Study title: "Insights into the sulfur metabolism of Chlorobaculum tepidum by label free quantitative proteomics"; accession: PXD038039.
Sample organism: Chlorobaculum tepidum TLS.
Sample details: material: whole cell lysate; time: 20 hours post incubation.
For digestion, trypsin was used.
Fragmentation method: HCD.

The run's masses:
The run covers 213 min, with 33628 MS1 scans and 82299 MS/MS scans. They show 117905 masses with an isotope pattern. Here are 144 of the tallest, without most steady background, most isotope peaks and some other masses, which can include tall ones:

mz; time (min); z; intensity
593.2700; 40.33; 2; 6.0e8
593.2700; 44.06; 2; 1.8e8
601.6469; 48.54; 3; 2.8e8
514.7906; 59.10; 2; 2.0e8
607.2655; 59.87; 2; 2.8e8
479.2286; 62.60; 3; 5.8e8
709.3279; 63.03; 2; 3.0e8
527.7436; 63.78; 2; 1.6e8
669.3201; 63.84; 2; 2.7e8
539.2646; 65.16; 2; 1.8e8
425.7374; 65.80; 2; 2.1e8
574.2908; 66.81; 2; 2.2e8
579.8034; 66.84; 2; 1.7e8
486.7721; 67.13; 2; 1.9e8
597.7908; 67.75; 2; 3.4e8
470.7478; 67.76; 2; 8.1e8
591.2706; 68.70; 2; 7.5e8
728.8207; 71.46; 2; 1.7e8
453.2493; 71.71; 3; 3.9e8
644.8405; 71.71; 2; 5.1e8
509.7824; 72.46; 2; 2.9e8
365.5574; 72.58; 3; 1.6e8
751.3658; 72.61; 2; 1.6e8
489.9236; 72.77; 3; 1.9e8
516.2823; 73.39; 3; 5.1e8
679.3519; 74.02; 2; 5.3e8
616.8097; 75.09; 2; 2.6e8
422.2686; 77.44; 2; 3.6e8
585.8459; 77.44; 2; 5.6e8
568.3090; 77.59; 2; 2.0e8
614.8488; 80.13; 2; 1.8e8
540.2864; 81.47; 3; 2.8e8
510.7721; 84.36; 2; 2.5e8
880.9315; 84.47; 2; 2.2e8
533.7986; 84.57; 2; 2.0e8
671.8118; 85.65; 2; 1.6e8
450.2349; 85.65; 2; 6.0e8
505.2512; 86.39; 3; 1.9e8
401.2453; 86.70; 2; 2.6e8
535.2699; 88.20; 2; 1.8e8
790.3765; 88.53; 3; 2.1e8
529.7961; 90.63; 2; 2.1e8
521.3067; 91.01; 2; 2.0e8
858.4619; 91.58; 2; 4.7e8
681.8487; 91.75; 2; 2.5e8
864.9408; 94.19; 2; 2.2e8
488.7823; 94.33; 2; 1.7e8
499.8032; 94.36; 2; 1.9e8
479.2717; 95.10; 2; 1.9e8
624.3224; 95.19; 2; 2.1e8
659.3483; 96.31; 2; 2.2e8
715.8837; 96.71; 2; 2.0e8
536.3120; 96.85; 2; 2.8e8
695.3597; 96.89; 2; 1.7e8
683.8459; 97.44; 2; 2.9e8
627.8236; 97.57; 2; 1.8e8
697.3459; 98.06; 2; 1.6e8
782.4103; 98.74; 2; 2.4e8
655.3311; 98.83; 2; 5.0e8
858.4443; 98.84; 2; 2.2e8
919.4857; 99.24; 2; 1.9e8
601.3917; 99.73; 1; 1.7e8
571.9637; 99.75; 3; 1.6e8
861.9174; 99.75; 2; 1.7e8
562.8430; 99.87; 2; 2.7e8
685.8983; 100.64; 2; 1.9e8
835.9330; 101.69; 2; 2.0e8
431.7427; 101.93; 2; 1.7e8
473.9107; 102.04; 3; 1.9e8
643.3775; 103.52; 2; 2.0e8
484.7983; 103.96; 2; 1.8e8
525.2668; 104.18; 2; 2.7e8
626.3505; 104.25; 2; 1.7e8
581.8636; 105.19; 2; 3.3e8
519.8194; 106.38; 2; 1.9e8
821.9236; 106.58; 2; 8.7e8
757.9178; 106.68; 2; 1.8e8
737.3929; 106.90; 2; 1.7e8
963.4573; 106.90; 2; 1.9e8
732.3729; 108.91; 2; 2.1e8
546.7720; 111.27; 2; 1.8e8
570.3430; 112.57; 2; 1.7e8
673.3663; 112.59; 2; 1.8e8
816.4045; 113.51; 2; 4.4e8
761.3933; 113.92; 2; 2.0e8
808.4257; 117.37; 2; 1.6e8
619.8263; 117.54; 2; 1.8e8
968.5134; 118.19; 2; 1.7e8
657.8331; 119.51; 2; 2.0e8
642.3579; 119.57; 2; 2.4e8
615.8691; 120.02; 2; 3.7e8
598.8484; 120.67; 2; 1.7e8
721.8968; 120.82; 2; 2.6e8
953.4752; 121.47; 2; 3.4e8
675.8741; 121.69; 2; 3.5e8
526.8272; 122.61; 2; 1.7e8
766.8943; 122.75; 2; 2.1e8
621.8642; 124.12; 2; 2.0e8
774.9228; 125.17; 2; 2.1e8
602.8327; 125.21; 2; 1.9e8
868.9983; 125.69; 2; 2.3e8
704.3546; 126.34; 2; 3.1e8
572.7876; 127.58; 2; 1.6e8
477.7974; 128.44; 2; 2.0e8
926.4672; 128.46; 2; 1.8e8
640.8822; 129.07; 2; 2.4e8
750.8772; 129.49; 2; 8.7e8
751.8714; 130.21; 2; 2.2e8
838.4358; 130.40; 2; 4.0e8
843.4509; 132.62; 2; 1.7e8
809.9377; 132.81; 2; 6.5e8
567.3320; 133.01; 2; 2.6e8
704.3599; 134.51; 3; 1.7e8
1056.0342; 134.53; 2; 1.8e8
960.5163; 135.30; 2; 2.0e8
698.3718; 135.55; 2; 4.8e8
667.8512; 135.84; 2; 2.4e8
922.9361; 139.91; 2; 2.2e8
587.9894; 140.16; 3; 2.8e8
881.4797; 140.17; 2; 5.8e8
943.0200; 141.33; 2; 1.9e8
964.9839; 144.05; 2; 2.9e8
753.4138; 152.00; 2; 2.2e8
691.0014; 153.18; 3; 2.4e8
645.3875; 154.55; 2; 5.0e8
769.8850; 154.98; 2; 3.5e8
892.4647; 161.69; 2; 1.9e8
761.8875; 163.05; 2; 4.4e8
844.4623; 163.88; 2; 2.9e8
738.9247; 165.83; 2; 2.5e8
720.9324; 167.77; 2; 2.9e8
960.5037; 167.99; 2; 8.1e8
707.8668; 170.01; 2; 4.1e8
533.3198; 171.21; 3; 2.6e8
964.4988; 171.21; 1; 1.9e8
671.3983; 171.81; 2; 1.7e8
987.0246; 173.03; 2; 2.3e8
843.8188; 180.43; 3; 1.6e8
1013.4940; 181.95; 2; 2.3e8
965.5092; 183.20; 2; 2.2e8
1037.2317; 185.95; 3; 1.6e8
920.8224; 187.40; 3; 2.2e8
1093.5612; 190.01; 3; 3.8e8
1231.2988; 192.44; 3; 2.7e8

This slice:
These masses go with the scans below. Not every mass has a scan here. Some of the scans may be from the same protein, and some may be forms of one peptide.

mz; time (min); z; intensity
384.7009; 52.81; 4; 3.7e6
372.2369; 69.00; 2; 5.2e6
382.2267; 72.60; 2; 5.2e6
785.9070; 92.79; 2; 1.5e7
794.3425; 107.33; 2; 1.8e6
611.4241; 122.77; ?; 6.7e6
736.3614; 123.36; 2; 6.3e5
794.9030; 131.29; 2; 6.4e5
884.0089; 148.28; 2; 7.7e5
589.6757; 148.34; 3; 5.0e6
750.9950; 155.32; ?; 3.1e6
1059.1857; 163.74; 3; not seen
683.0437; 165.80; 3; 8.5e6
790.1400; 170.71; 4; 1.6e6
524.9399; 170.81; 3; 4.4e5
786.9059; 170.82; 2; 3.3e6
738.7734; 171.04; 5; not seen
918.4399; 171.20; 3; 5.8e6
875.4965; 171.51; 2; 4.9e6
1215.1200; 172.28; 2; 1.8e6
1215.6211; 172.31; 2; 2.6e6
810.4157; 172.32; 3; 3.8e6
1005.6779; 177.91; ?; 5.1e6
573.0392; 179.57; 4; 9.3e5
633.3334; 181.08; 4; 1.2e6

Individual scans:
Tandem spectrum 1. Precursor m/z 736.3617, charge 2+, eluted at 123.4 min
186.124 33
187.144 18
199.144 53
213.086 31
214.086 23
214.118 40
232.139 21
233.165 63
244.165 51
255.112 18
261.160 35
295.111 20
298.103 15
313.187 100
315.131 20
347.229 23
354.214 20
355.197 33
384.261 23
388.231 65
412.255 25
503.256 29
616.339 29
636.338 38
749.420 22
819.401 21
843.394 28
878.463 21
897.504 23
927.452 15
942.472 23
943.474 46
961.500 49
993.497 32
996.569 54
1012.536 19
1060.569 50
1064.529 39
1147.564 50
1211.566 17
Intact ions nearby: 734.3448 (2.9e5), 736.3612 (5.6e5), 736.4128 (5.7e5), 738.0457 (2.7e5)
Peptide: IFM[Oxidation]ADEIGTMSLK
ID confidence: high
From: Elongation factor 4 (lepA, Q8KCH0)
Assigned peaks: 233.165 is a2, 261.160 is b2, 347.229 is y3, 636.338 is y6, 749.420 is y7, 878.463 is y8, 993.497 is y9, 1064.529 is y10, 1147.564 is y11-64, 1211.566 is y11
Further peaks fit a co-eluting peptide: VVNVVDLM[Oxidation]TLQPK [z=2] - 199.144 is b2, 244.165 is y2, 313.187 is b3, 412.255 is b4, 961.500 is y8, 1060.569 is y9

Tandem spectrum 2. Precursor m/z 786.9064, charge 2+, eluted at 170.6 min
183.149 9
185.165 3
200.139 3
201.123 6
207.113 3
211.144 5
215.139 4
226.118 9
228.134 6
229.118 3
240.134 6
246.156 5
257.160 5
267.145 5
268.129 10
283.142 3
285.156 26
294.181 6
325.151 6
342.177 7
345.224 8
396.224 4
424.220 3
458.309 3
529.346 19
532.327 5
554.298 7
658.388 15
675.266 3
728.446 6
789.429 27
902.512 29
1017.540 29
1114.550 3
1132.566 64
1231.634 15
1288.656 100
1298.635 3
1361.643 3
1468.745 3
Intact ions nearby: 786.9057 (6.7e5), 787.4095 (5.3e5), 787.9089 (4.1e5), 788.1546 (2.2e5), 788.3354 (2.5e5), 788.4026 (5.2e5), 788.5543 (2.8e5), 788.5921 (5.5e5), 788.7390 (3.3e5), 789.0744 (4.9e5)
Peptide: NGIGVDDLMEAIVAR
ID confidence: high
From: Elongation factor 4 (lepA, Q8KCH0)
Assigned peaks: 201.123 is internal DL-28, 228.134 is internal GIG, 229.118 is internal DL, 246.156 is y2, 257.160 is a3, 267.145 is b3-18, 268.129 is b3-17, 285.156 is b3, 325.151 is b4-17, 342.177 is b4, 345.224 is y3, 424.220 is b5-17, 458.309 is y4, 529.346 is y5, 658.388 is y6, 789.429 is y7, 902.512 is y8, 1017.540 is y9, 1114.550 is y10-18, 1132.566 is y10, 1231.634 is y11, 1288.656 is y12

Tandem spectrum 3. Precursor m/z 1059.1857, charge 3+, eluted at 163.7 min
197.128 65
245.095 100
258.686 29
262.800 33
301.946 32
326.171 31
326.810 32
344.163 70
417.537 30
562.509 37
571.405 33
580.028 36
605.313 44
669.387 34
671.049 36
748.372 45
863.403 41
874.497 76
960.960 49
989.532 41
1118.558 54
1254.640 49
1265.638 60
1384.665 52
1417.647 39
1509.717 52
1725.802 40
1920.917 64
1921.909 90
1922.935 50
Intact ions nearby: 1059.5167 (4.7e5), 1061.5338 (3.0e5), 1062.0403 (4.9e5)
Peptide: DVKPM[Oxidation]VFSGLYPVESNEFEDLRESLEK with an M+2 precursor
ID confidence: low
From: Elongation factor 4 (lepA, Q8KCH0), if the peptide is right
Assigned peaks: 326.171 is b3-17, 344.163 is internal PM[Oxidation]V, 605.313 is y5, 874.497 is y7, 960.960 is y16^2+, 989.532 is y8, 1118.558 is y9, 1265.638 is y10, 1920.917 is y16, 1921.909 is y16 isotope

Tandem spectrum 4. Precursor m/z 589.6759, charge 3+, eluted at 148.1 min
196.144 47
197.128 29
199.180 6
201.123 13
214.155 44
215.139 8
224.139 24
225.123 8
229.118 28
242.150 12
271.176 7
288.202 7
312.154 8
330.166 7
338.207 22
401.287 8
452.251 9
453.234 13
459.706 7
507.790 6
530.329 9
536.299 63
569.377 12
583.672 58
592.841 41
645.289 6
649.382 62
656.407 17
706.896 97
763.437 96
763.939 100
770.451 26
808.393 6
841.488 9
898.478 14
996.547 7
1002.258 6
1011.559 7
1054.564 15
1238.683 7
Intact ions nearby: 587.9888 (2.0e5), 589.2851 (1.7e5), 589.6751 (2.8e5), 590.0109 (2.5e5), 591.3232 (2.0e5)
Peptide: QIIDLIGVNRDEILR
ID confidence: high
From: Elongation factor 4 (lepA, Q8KCH0)
Assigned peaks: 201.123 is internal ID-28, 214.155 is a2, 224.139 is b2-18, 225.123 is b2-17, 229.118 is internal ID, 242.150 is b2, 271.176 is y2-17, 288.202 is y2, 338.207 is b3-17, 401.287 is y3, 452.251 is b4-18, 453.234 is b4-17, 507.790 is y8^2+, 530.329 is y4, 536.299 is y9^2+, 583.672 is prec-18^3+, 592.841 is y10^2+, 649.382 is y11^2+, 706.896 is y12^2+, 763.437 is y13^2+, 763.939 is y13^2+ isotope, 898.478 is y7-17, 1054.564 is y9-17

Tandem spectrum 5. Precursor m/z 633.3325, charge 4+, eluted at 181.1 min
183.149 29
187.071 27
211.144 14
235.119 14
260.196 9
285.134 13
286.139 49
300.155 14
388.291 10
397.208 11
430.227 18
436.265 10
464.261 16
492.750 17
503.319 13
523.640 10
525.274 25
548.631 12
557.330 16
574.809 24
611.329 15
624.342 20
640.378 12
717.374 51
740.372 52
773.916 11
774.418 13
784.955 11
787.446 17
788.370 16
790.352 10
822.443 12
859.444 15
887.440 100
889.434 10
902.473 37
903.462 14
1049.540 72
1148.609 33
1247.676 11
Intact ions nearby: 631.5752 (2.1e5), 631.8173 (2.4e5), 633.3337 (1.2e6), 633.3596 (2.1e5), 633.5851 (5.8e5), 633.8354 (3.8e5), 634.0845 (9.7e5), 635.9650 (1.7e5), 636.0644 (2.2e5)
Peptide: VNIHFEFPLGEVVFDFHDKLK
ID confidence: high
From: Elongation factor 4 (lepA, Q8KCH0)
Assigned peaks: 183.149 is internal PL-28, 187.071 is internal GE, 211.144 is internal PL, 260.196 is y2, 285.134 is internal HF, 286.139 is internal GEV, 300.155 is internal LGE, 388.291 is y3, 397.208 is internal PLGE, 436.265 is a4, 464.261 is b4, 492.750 is b8^2+, 503.319 is y4, 525.274 is y8^2+, 548.631 is y14^3+, 574.809 is y9^2+, 611.329 is b5, 624.342 is y10^2+, 640.378 is y5, 717.374 is y12^2+, 740.372 is b6, 773.916 is y13^2+, 774.418 is y13^2+ isotope, 787.446 is y6, 822.443 is y14^2+, 859.444 is a7, 887.440 is b7, 902.473 is y7, 1049.540 is y8, 1148.609 is y9, 1247.676 is y10

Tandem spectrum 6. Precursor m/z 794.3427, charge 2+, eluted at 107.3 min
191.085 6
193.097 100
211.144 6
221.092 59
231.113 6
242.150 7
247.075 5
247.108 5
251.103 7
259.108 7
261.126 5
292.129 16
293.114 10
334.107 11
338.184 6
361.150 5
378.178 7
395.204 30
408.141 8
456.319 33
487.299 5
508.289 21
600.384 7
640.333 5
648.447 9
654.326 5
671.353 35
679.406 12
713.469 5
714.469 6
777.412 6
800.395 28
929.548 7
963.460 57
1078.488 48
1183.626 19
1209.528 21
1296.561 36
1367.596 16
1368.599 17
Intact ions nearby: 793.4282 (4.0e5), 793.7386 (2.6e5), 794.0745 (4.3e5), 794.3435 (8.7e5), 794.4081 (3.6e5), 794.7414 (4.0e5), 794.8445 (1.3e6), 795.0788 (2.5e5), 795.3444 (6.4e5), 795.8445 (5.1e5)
Peptide: GYASMDYEYIGYR
ID confidence: high
From: Elongation factor 4 (lepA, Q8KCH0)
Assigned peaks: 193.097 is a2, 221.092 is b2, 247.075 is internal MD, 292.129 is b3, 293.114 is internal YE, 334.107 is internal SMD, 338.184 is y2, 361.150 is b4-18, 378.178 is y3-17, 395.204 is y3, 408.141 is internal DYE, 508.289 is y4, 654.326 is y5-17, 671.353 is y5, 800.395 is y6, 963.460 is y7, 1078.488 is y8, 1209.528 is y9, 1296.561 is y10, 1367.596 is y11, 1368.599 is y11 isotope
Further peaks fit a co-eluting peptide: IM[Oxidation]IHQPSGGAQGQETDILIQAR [z=3] - 261.126 is b2, 487.299 is y4, 600.384 is y5, 713.469 is y6, 929.548 is y8

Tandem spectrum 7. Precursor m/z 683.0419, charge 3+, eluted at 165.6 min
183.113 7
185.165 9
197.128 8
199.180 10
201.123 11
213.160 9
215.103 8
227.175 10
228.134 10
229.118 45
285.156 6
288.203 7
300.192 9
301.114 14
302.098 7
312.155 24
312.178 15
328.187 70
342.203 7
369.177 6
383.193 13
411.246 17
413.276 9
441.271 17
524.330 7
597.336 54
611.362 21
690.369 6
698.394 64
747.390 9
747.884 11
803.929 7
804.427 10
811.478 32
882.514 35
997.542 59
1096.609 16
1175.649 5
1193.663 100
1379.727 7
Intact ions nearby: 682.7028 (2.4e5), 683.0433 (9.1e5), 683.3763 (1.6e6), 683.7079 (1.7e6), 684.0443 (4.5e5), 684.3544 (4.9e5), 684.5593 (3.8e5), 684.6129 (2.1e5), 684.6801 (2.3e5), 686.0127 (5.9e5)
Peptide: LDVLLNGEPVDALSSIVHR
ID confidence: high
From: Elongation factor 4 (lepA, Q8KCH0)
Assigned peaks: 185.165 is internal VL-28, 197.128 is internal PV, 199.180 is internal LL-28, 201.123 is a2, 213.160 is internal VL, 215.103 is internal DV, 227.175 is internal LL, 228.134 is internal LN, 229.118 is b2, 285.156 is internal LNG, 300.192 is a3, 301.114 is internal NGE, 312.155 is internal PVD, 312.178 is y2, 328.187 is b3, 383.193 is internal GEPV, 411.246 is y3, 413.276 is a4, 441.271 is b4, 524.330 is y4, 597.336 is y11^2+, 611.362 is y5, 690.369 is y13^2+, 698.394 is y6, 747.390 is y14^2+, 803.929 is y15^2+, 804.427 is y15^2+ isotope, 811.478 is y7, 882.514 is y8, 997.542 is y9, 1096.609 is y10, 1175.649 is y11-18, 1193.663 is y11, 1379.727 is y13

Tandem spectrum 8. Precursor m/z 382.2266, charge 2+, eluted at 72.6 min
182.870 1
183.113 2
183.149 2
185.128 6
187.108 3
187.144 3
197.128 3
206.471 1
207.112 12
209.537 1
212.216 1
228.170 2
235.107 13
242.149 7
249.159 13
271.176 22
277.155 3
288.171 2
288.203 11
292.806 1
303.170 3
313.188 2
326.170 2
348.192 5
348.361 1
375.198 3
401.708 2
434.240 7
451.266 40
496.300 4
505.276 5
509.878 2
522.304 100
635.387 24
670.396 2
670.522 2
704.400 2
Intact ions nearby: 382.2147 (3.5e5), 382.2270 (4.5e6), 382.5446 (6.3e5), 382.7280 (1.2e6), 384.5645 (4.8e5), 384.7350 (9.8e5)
Peptide: GAIAYIR
ID confidence: high
From: Elongation factor 4 (lepA, Q8KCH0)
Assigned peaks: 185.128 is internal AI, 207.112 is internal AY-28, 235.107 is internal AY, 242.149 is b3, 249.159 is internal YI-28, 271.176 is y2-17, 277.155 is internal YI, 288.203 is y2, 313.188 is b4, 348.192 is internal IAY, 434.240 is y3-17, 451.266 is y3, 505.276 is y4-17, 522.304 is y4, 635.387 is y5

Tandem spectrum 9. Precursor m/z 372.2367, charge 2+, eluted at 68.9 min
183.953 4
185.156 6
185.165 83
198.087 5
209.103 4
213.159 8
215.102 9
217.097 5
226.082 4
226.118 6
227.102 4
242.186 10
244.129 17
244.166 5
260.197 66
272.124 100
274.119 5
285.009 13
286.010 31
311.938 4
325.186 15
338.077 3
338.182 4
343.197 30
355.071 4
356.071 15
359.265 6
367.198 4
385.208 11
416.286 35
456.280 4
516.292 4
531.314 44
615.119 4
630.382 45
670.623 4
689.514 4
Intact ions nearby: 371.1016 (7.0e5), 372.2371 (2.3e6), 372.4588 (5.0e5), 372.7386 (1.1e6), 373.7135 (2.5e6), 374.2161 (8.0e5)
Peptide: IVDGVLK
ID confidence: high
From: Elongation factor 4 (lepA, Q8KCH0)
Assigned peaks: 185.165 is a2, 213.159 is b2, 215.102 is internal VD, 242.186 is y2-18, 260.197 is y2, 272.124 is internal VDG, 359.265 is y3, 367.198 is b4-18, 385.208 is b4, 416.286 is y4, 531.314 is y5, 630.382 is y6

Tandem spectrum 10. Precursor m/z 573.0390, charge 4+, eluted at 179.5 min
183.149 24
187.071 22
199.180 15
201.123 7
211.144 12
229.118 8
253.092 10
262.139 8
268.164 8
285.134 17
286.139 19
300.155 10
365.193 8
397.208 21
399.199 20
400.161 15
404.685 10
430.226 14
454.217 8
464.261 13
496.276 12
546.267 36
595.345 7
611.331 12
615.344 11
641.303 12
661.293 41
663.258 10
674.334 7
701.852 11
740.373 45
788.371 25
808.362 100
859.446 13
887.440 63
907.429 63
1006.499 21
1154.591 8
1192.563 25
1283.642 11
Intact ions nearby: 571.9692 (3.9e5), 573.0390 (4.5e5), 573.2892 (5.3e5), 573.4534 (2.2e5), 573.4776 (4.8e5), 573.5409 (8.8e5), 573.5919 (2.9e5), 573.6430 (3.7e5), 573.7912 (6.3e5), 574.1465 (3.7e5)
Compared with scan 5, this peptide measures about 241.17 Da lighter. The peaks in common include that scan's b4, b5, b6 and b7. Moved by the same mass: scan 5's y4 to 262.139 (y2 here), y5 to 399.199 (y3 here), y6 to 546.267 (y4 here), y7 to 661.293 (y5 here), y8 to 808.362 (y6 here).
Peptide: VNIHFEFPLGEVVFDFHDK
ID confidence: high
From: Elongation factor 4 (lepA, Q8KCH0)
Assigned peaks: 183.149 is internal PL-28, 187.071 is internal GE, 201.123 is internal EV-28, 211.144 is internal PL, 229.118 is internal EV, 253.092 is internal HD, 262.139 is y2, 268.164 is internal PLG, 285.134 is internal HF, 286.139 is internal GEV, 300.155 is internal LGE, 365.193 is internal NIH, 397.208 is internal PLGE, 399.199 is y3, 400.161 is internal DFH, 404.685 is y6^2+, 454.217 is y7^2+, 464.261 is b4, 496.276 is internal PLGEV, 546.267 is y4, 595.345 is internal PLGEVV, 611.331 is b5, 661.293 is y5, 701.852 is y12^2+, 740.373 is b6, 808.362 is y6, 859.446 is a7, 887.440 is b7, 907.429 is y7, 1006.499 is y8, 1154.591 is b10, 1192.563 is y10, 1283.642 is b11

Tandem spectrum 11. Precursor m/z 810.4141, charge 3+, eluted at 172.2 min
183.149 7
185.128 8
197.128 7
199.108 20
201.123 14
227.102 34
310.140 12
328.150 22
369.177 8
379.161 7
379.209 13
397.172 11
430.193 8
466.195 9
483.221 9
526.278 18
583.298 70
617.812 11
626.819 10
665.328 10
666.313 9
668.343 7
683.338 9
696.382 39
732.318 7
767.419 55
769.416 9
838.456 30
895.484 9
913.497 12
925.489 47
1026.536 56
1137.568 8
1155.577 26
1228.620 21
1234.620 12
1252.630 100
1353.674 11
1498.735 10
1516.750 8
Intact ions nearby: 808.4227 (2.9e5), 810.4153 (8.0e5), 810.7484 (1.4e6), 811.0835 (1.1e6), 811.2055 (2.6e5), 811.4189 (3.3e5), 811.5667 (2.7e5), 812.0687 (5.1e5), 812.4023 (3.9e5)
Peptide: LSLNDASLVYTPETSAALGFGFR
ID confidence: high
From: Elongation factor 4 (lepA, Q8KCH0)
Assigned peaks: 185.128 is internal AL, 199.108 is internal TP, 201.123 is b2, 227.102 is internal PE, 310.140 is internal TPE-18, 328.150 is internal TPE, 379.209 is y3, 430.193 is internal SLND, 526.278 is y4, 583.298 is y5, 617.812 is y12-18^2+, 626.819 is y12^2+, 668.343 is y13-18^2+, 683.338 is b7-18, 696.382 is y6, 767.419 is y7, 838.456 is y8, 895.484 is b9-18, 913.497 is b9, 925.489 is y9, 1026.536 is y10, 1137.568 is y11-18, 1155.577 is y11, 1234.620 is y12-18, 1252.630 is y12, 1353.674 is y13, 1498.735 is y14-18, 1516.750 is y14

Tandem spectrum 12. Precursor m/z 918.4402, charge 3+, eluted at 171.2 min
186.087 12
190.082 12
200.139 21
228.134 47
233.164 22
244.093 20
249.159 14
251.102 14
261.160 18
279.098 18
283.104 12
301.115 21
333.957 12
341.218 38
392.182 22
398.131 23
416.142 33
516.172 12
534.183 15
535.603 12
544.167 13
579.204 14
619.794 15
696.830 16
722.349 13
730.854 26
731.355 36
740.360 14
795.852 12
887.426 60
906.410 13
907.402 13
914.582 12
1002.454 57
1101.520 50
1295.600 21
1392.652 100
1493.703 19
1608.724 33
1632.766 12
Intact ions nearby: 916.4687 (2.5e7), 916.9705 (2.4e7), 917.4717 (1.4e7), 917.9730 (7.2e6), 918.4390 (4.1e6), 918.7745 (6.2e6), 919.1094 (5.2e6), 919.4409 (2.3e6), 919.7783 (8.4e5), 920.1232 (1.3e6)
Peptide: DGQDYILNLIDTPGHVDFSYEVSR
ID confidence: high
From: Elongation factor 4 (lepA, Q8KCH0)
Assigned peaks: 186.087 is internal GQ, 200.139 is internal LN-28, 228.134 is internal LN, 244.093 is internal QD, 251.102 is internal SY, 279.098 is internal DY, 283.104 is b3-18, 301.115 is b3, 341.218 is internal ILN, 392.182 is internal DYI, 398.131 is b4-18, 416.142 is b4, 579.204 is b5, 619.794 is y10^2+, 696.830 is y12^2+, 722.349 is y6-18, 740.360 is y6, 887.426 is y7, 1002.454 is y8, 1101.520 is y9, 1295.600 is y11, 1392.652 is y12, 1493.703 is y13, 1608.724 is y14

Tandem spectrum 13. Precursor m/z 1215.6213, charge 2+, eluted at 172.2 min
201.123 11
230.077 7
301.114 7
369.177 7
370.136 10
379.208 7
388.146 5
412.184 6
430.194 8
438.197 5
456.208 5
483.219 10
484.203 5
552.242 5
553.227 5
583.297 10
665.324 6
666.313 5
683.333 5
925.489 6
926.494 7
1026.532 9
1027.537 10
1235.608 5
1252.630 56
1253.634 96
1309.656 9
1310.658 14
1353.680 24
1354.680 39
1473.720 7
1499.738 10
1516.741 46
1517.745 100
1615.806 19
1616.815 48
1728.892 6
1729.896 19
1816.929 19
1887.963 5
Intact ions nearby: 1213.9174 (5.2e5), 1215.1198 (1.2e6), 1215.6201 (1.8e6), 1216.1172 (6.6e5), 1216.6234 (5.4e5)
Peptide: LSLNDASLVYTPETSAALGFGFR with an M+1 precursor
ID confidence: fairly high
From: Elongation factor 4 (lepA, Q8KCH0)
Assigned peaks: 201.123 is b2, 301.114 is internal NDA, 379.208 is y3, 388.146 is internal NDAS, 430.194 is internal SLND, 583.297 is y5, 683.333 is b7-18, 925.489 is y9, 926.494 is y9 isotope, 1026.532 is y10, 1027.537 is y10 isotope, 1235.608 is y12-17, 1252.630 is y12, 1253.634 is y12 isotope, 1353.680 is y13, 1354.680 is y13 isotope, 1516.741 is y14, 1517.745 is y14 isotope, 1615.806 is y15, 1616.815 is y15 isotope, 1728.892 is y16, 1729.896 is y16 isotope

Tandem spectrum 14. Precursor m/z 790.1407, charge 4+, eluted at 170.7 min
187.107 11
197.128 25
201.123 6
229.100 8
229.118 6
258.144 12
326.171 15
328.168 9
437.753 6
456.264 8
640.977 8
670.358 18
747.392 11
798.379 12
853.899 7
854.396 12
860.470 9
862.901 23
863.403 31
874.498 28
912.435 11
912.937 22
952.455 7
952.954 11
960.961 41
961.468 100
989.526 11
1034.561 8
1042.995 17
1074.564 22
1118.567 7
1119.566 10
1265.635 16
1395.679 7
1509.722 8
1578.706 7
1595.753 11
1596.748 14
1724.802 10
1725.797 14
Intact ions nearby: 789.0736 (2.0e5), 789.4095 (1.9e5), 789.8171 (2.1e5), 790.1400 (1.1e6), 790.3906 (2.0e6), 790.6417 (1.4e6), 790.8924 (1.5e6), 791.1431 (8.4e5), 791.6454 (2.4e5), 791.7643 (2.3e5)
Peptide: DVKPMVFSGLYPVESNEFEDLRESLEK
ID confidence: fairly high
From: Elongation factor 4 (lepA, Q8KCH0)
Assigned peaks: 187.107 is a2, 197.128 is internal PV, 201.123 is internal SL, 229.100 is internal PM, 229.118 is internal VE, 258.144 is y2-18, 326.171 is b3-17, 328.168 is internal PMV, 437.753 is y7^2+, 456.264 is internal VKPM, 640.977 is y16^3+, 670.358 is b6, 798.379 is y13^2+, 853.899 is y14-18^2+, 854.396 is y14-17^2+, 862.901 is y14^2+, 863.403 is y14^2+ isotope, 874.498 is y7, 912.435 is y15^2+, 912.937 is y15^2+ isotope, 952.455 is y16-17^2+, 952.954 is y16-17^2+ isotope, 960.961 is y16^2+, 989.526 is y8, 1074.564 is b10, 1118.567 is y9, 1265.635 is y10, 1595.753 is y13, 1596.748 is y13 isotope, 1724.802 is y14, 1725.797 is y14 isotope

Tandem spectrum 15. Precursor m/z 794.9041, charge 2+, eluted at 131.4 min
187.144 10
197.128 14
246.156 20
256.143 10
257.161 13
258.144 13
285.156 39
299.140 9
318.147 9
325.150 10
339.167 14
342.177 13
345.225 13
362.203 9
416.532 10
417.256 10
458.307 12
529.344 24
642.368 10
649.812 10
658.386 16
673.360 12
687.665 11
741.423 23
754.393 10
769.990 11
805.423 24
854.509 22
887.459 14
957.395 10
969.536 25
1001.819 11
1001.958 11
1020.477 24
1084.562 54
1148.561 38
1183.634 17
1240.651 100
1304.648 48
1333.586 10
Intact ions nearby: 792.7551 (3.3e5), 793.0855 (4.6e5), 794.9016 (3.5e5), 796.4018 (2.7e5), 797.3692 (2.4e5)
Relative to scan 2, the neutral mass is about 16.00 Da heavier. Shared peaks include that scan's b3, b4, y2, y3, y4, y5 and y6. Moved by the same mass: scan 2's y7 to 805.423, y10 to 1148.561, y12 to 1304.648.
Peptide: NGIGVDDLM[Oxidation]EAIVAR
ID confidence: high
From: Elongation factor 4 (lepA, Q8KCH0)
Assigned peaks: 246.156 is y2, 257.161 is a3, 285.156 is b3, 325.150 is b4-17, 342.177 is b4, 345.225 is y3, 458.307 is y4, 529.344 is y5, 658.386 is y6, 741.423 is y7-64, 805.423 is y7, 854.509 is y8-64, 969.536 is y9-64, 1084.562 is y10-64, 1148.561 is y10, 1183.634 is y11-64, 1240.651 is y12-64, 1304.648 is y12

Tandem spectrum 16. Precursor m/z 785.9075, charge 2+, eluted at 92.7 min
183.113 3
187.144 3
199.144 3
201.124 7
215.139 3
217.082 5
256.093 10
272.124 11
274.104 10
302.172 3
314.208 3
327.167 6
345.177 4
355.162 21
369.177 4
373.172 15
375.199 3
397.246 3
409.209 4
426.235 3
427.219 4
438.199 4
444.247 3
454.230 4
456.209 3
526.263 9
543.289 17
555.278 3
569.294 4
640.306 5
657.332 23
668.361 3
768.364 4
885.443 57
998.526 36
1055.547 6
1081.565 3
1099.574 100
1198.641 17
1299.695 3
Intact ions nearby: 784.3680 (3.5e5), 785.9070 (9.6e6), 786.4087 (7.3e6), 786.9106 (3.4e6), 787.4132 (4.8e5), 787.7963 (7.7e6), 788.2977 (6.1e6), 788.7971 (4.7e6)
Peptide: VGDTVTLVENPAAER
ID confidence: high
From: Elongation factor 4 (lepA, Q8KCH0)
Assigned peaks: 183.113 is internal TV-18, 187.144 is internal TL-28, 201.124 is internal TV, 215.139 is internal TL, 217.082 is internal DT, 256.093 is internal GDT-18, 272.124 is b3, 274.104 is internal GDT, 302.172 is internal TVT, 314.208 is internal VTL, 345.177 is a4, 355.162 is b4-18, 369.177 is internal PAAE, 373.172 is b4, 375.199 is y3, 454.230 is b5-18, 526.263 is y5-17, 543.289 is y5, 555.278 is b6-18, 640.306 is y6-17, 657.332 is y6, 668.361 is b7-18, 768.364 is y7-18, 885.443 is y8, 998.526 is y9, 1081.565 is y10-18, 1099.574 is y10, 1198.641 is y11, 1299.695 is y12

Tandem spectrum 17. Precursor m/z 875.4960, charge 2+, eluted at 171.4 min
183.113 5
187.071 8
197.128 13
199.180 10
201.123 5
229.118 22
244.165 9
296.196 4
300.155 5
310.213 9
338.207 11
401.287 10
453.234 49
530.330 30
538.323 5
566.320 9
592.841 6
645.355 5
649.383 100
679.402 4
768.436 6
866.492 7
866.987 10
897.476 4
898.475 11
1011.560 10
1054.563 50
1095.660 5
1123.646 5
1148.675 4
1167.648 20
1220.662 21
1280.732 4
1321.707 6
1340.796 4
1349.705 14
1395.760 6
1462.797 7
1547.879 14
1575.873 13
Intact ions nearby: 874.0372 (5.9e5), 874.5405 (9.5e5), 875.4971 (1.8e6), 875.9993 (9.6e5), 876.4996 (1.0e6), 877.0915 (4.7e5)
Relative to scan 4, this peptide measures about 17.03 Da lighter. The peaks in common include that scan's y3, y4, y10^2+ and y11^2+.
Peptide: [Gln->pyro-Glu]-QIIDLIGVNRDEILR
ID confidence: high
From: Elongation factor 4 (lepA, Q8KCH0)
Assigned peaks: 197.128 is a2, 201.123 is internal ID-28, 229.118 is internal ID, 310.213 is a3, 338.207 is b3, 401.287 is y3, 453.234 is b4, 530.330 is y4, 538.323 is a5, 566.320 is b5, 592.841 is y10^2+, 645.355 is y5, 649.383 is y11^2+, 679.402 is b6, 866.492 is prec-18^2+, 866.987 is prec-17^2+, 898.475 is y7-17, 1054.563 is y9-17, 1167.648 is y10-17, 1220.662 is b11, 1280.732 is y11-17, 1321.707 is a12, 1349.705 is b12, 1395.760 is y12-17, 1462.797 is b13, 1547.879 is a14, 1575.873 is b14

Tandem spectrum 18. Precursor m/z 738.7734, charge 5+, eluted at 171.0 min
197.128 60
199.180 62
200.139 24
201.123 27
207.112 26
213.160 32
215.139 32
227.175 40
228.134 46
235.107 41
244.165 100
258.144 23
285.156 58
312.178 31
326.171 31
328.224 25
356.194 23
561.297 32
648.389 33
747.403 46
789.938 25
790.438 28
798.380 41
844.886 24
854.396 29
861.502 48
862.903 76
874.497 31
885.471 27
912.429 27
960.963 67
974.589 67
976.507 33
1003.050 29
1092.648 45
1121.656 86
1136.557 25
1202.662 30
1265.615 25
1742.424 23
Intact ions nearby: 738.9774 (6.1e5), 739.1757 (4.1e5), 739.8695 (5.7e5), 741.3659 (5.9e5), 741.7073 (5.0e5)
Relative to scan 14, this peptide measures about 532.30 Da heavier. Recurring here: scan 14's y7, y13^2+, y14^2+, y15^2+ and y16^2+. Shifted by that mass: that scan's b6 to 1202.662 (b11 here).
Peptide: LAGYKDVKPMVFSGLYPVESNEFEDLRESLEK
ID confidence: fairly high
From: Elongation factor 4 (lepA, Q8KCH0)
Assigned peaks: 258.144 is y2-18, 326.171 is internal PVE, 747.403 is b7, 798.380 is y13^2+, 854.396 is y14-17^2+, 862.903 is y14^2+, 874.497 is y7, 885.471 is b16^2+, 912.429 is y15^2+, 960.963 is y16^2+, 1202.662 is b11

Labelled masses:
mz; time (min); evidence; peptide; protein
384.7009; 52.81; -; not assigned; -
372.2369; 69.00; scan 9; IVDGVLK; lepA
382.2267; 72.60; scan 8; GAIAYIR; lepA
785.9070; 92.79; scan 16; VGDTVTLVENPAAER; lepA
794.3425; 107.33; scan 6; GYASMDYEYIGYR; lepA
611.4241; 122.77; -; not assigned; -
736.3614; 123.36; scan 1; IFM[Oxidation]ADEIGTMSLK; lepA
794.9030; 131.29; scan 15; NGIGVDDLM[Oxidation]EAIVAR; lepA
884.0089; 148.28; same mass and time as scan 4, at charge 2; QIIDLIGVNRDEILR; lepA
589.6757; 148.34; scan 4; QIIDLIGVNRDEILR; lepA
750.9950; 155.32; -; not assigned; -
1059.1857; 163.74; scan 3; DVKPM[Oxidation]VFSGLYPVESNEFEDLRESLEK with an M+2 precursor (uncertain); lepA, if the peptide is right
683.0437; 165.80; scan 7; LDVLLNGEPVDALSSIVHR; lepA
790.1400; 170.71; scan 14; DVKPMVFSGLYPVESNEFEDLRESLEK; lepA
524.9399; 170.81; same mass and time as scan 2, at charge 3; NGIGVDDLMEAIVAR; lepA
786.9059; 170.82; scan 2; NGIGVDDLMEAIVAR; lepA
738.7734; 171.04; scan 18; LAGYKDVKPMVFSGLYPVESNEFEDLRESLEK; lepA
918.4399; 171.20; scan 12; DGQDYILNLIDTPGHVDFSYEVSR; lepA
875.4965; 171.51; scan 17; [Gln->pyro-Glu]-QIIDLIGVNRDEILR; lepA
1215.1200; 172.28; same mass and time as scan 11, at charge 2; LSLNDASLVYTPETSAALGFGFR; lepA
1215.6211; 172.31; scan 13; LSLNDASLVYTPETSAALGFGFR with an M+1 precursor; lepA
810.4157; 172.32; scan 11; LSLNDASLVYTPETSAALGFGFR; lepA
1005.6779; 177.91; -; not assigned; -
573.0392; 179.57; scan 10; VNIHFEFPLGEVVFDFHDK; lepA
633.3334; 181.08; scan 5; VNIHFEFPLGEVVFDFHDKLK; lepA

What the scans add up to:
- Scans 1, 2, 4, 5, 6, 7, 8, 9, 10, 11, 12, 13, 14, 15, 16, 17 and 18: 14 peptides of Elongation factor 4 (lepA, Q8KCH0). These scans cover residues 75-98, 154-168, 173-187, 213-226, 239-251, 278-347, 448-468, 473-485 and 492-510 of its 605 residues. Scan 3 may belong here too.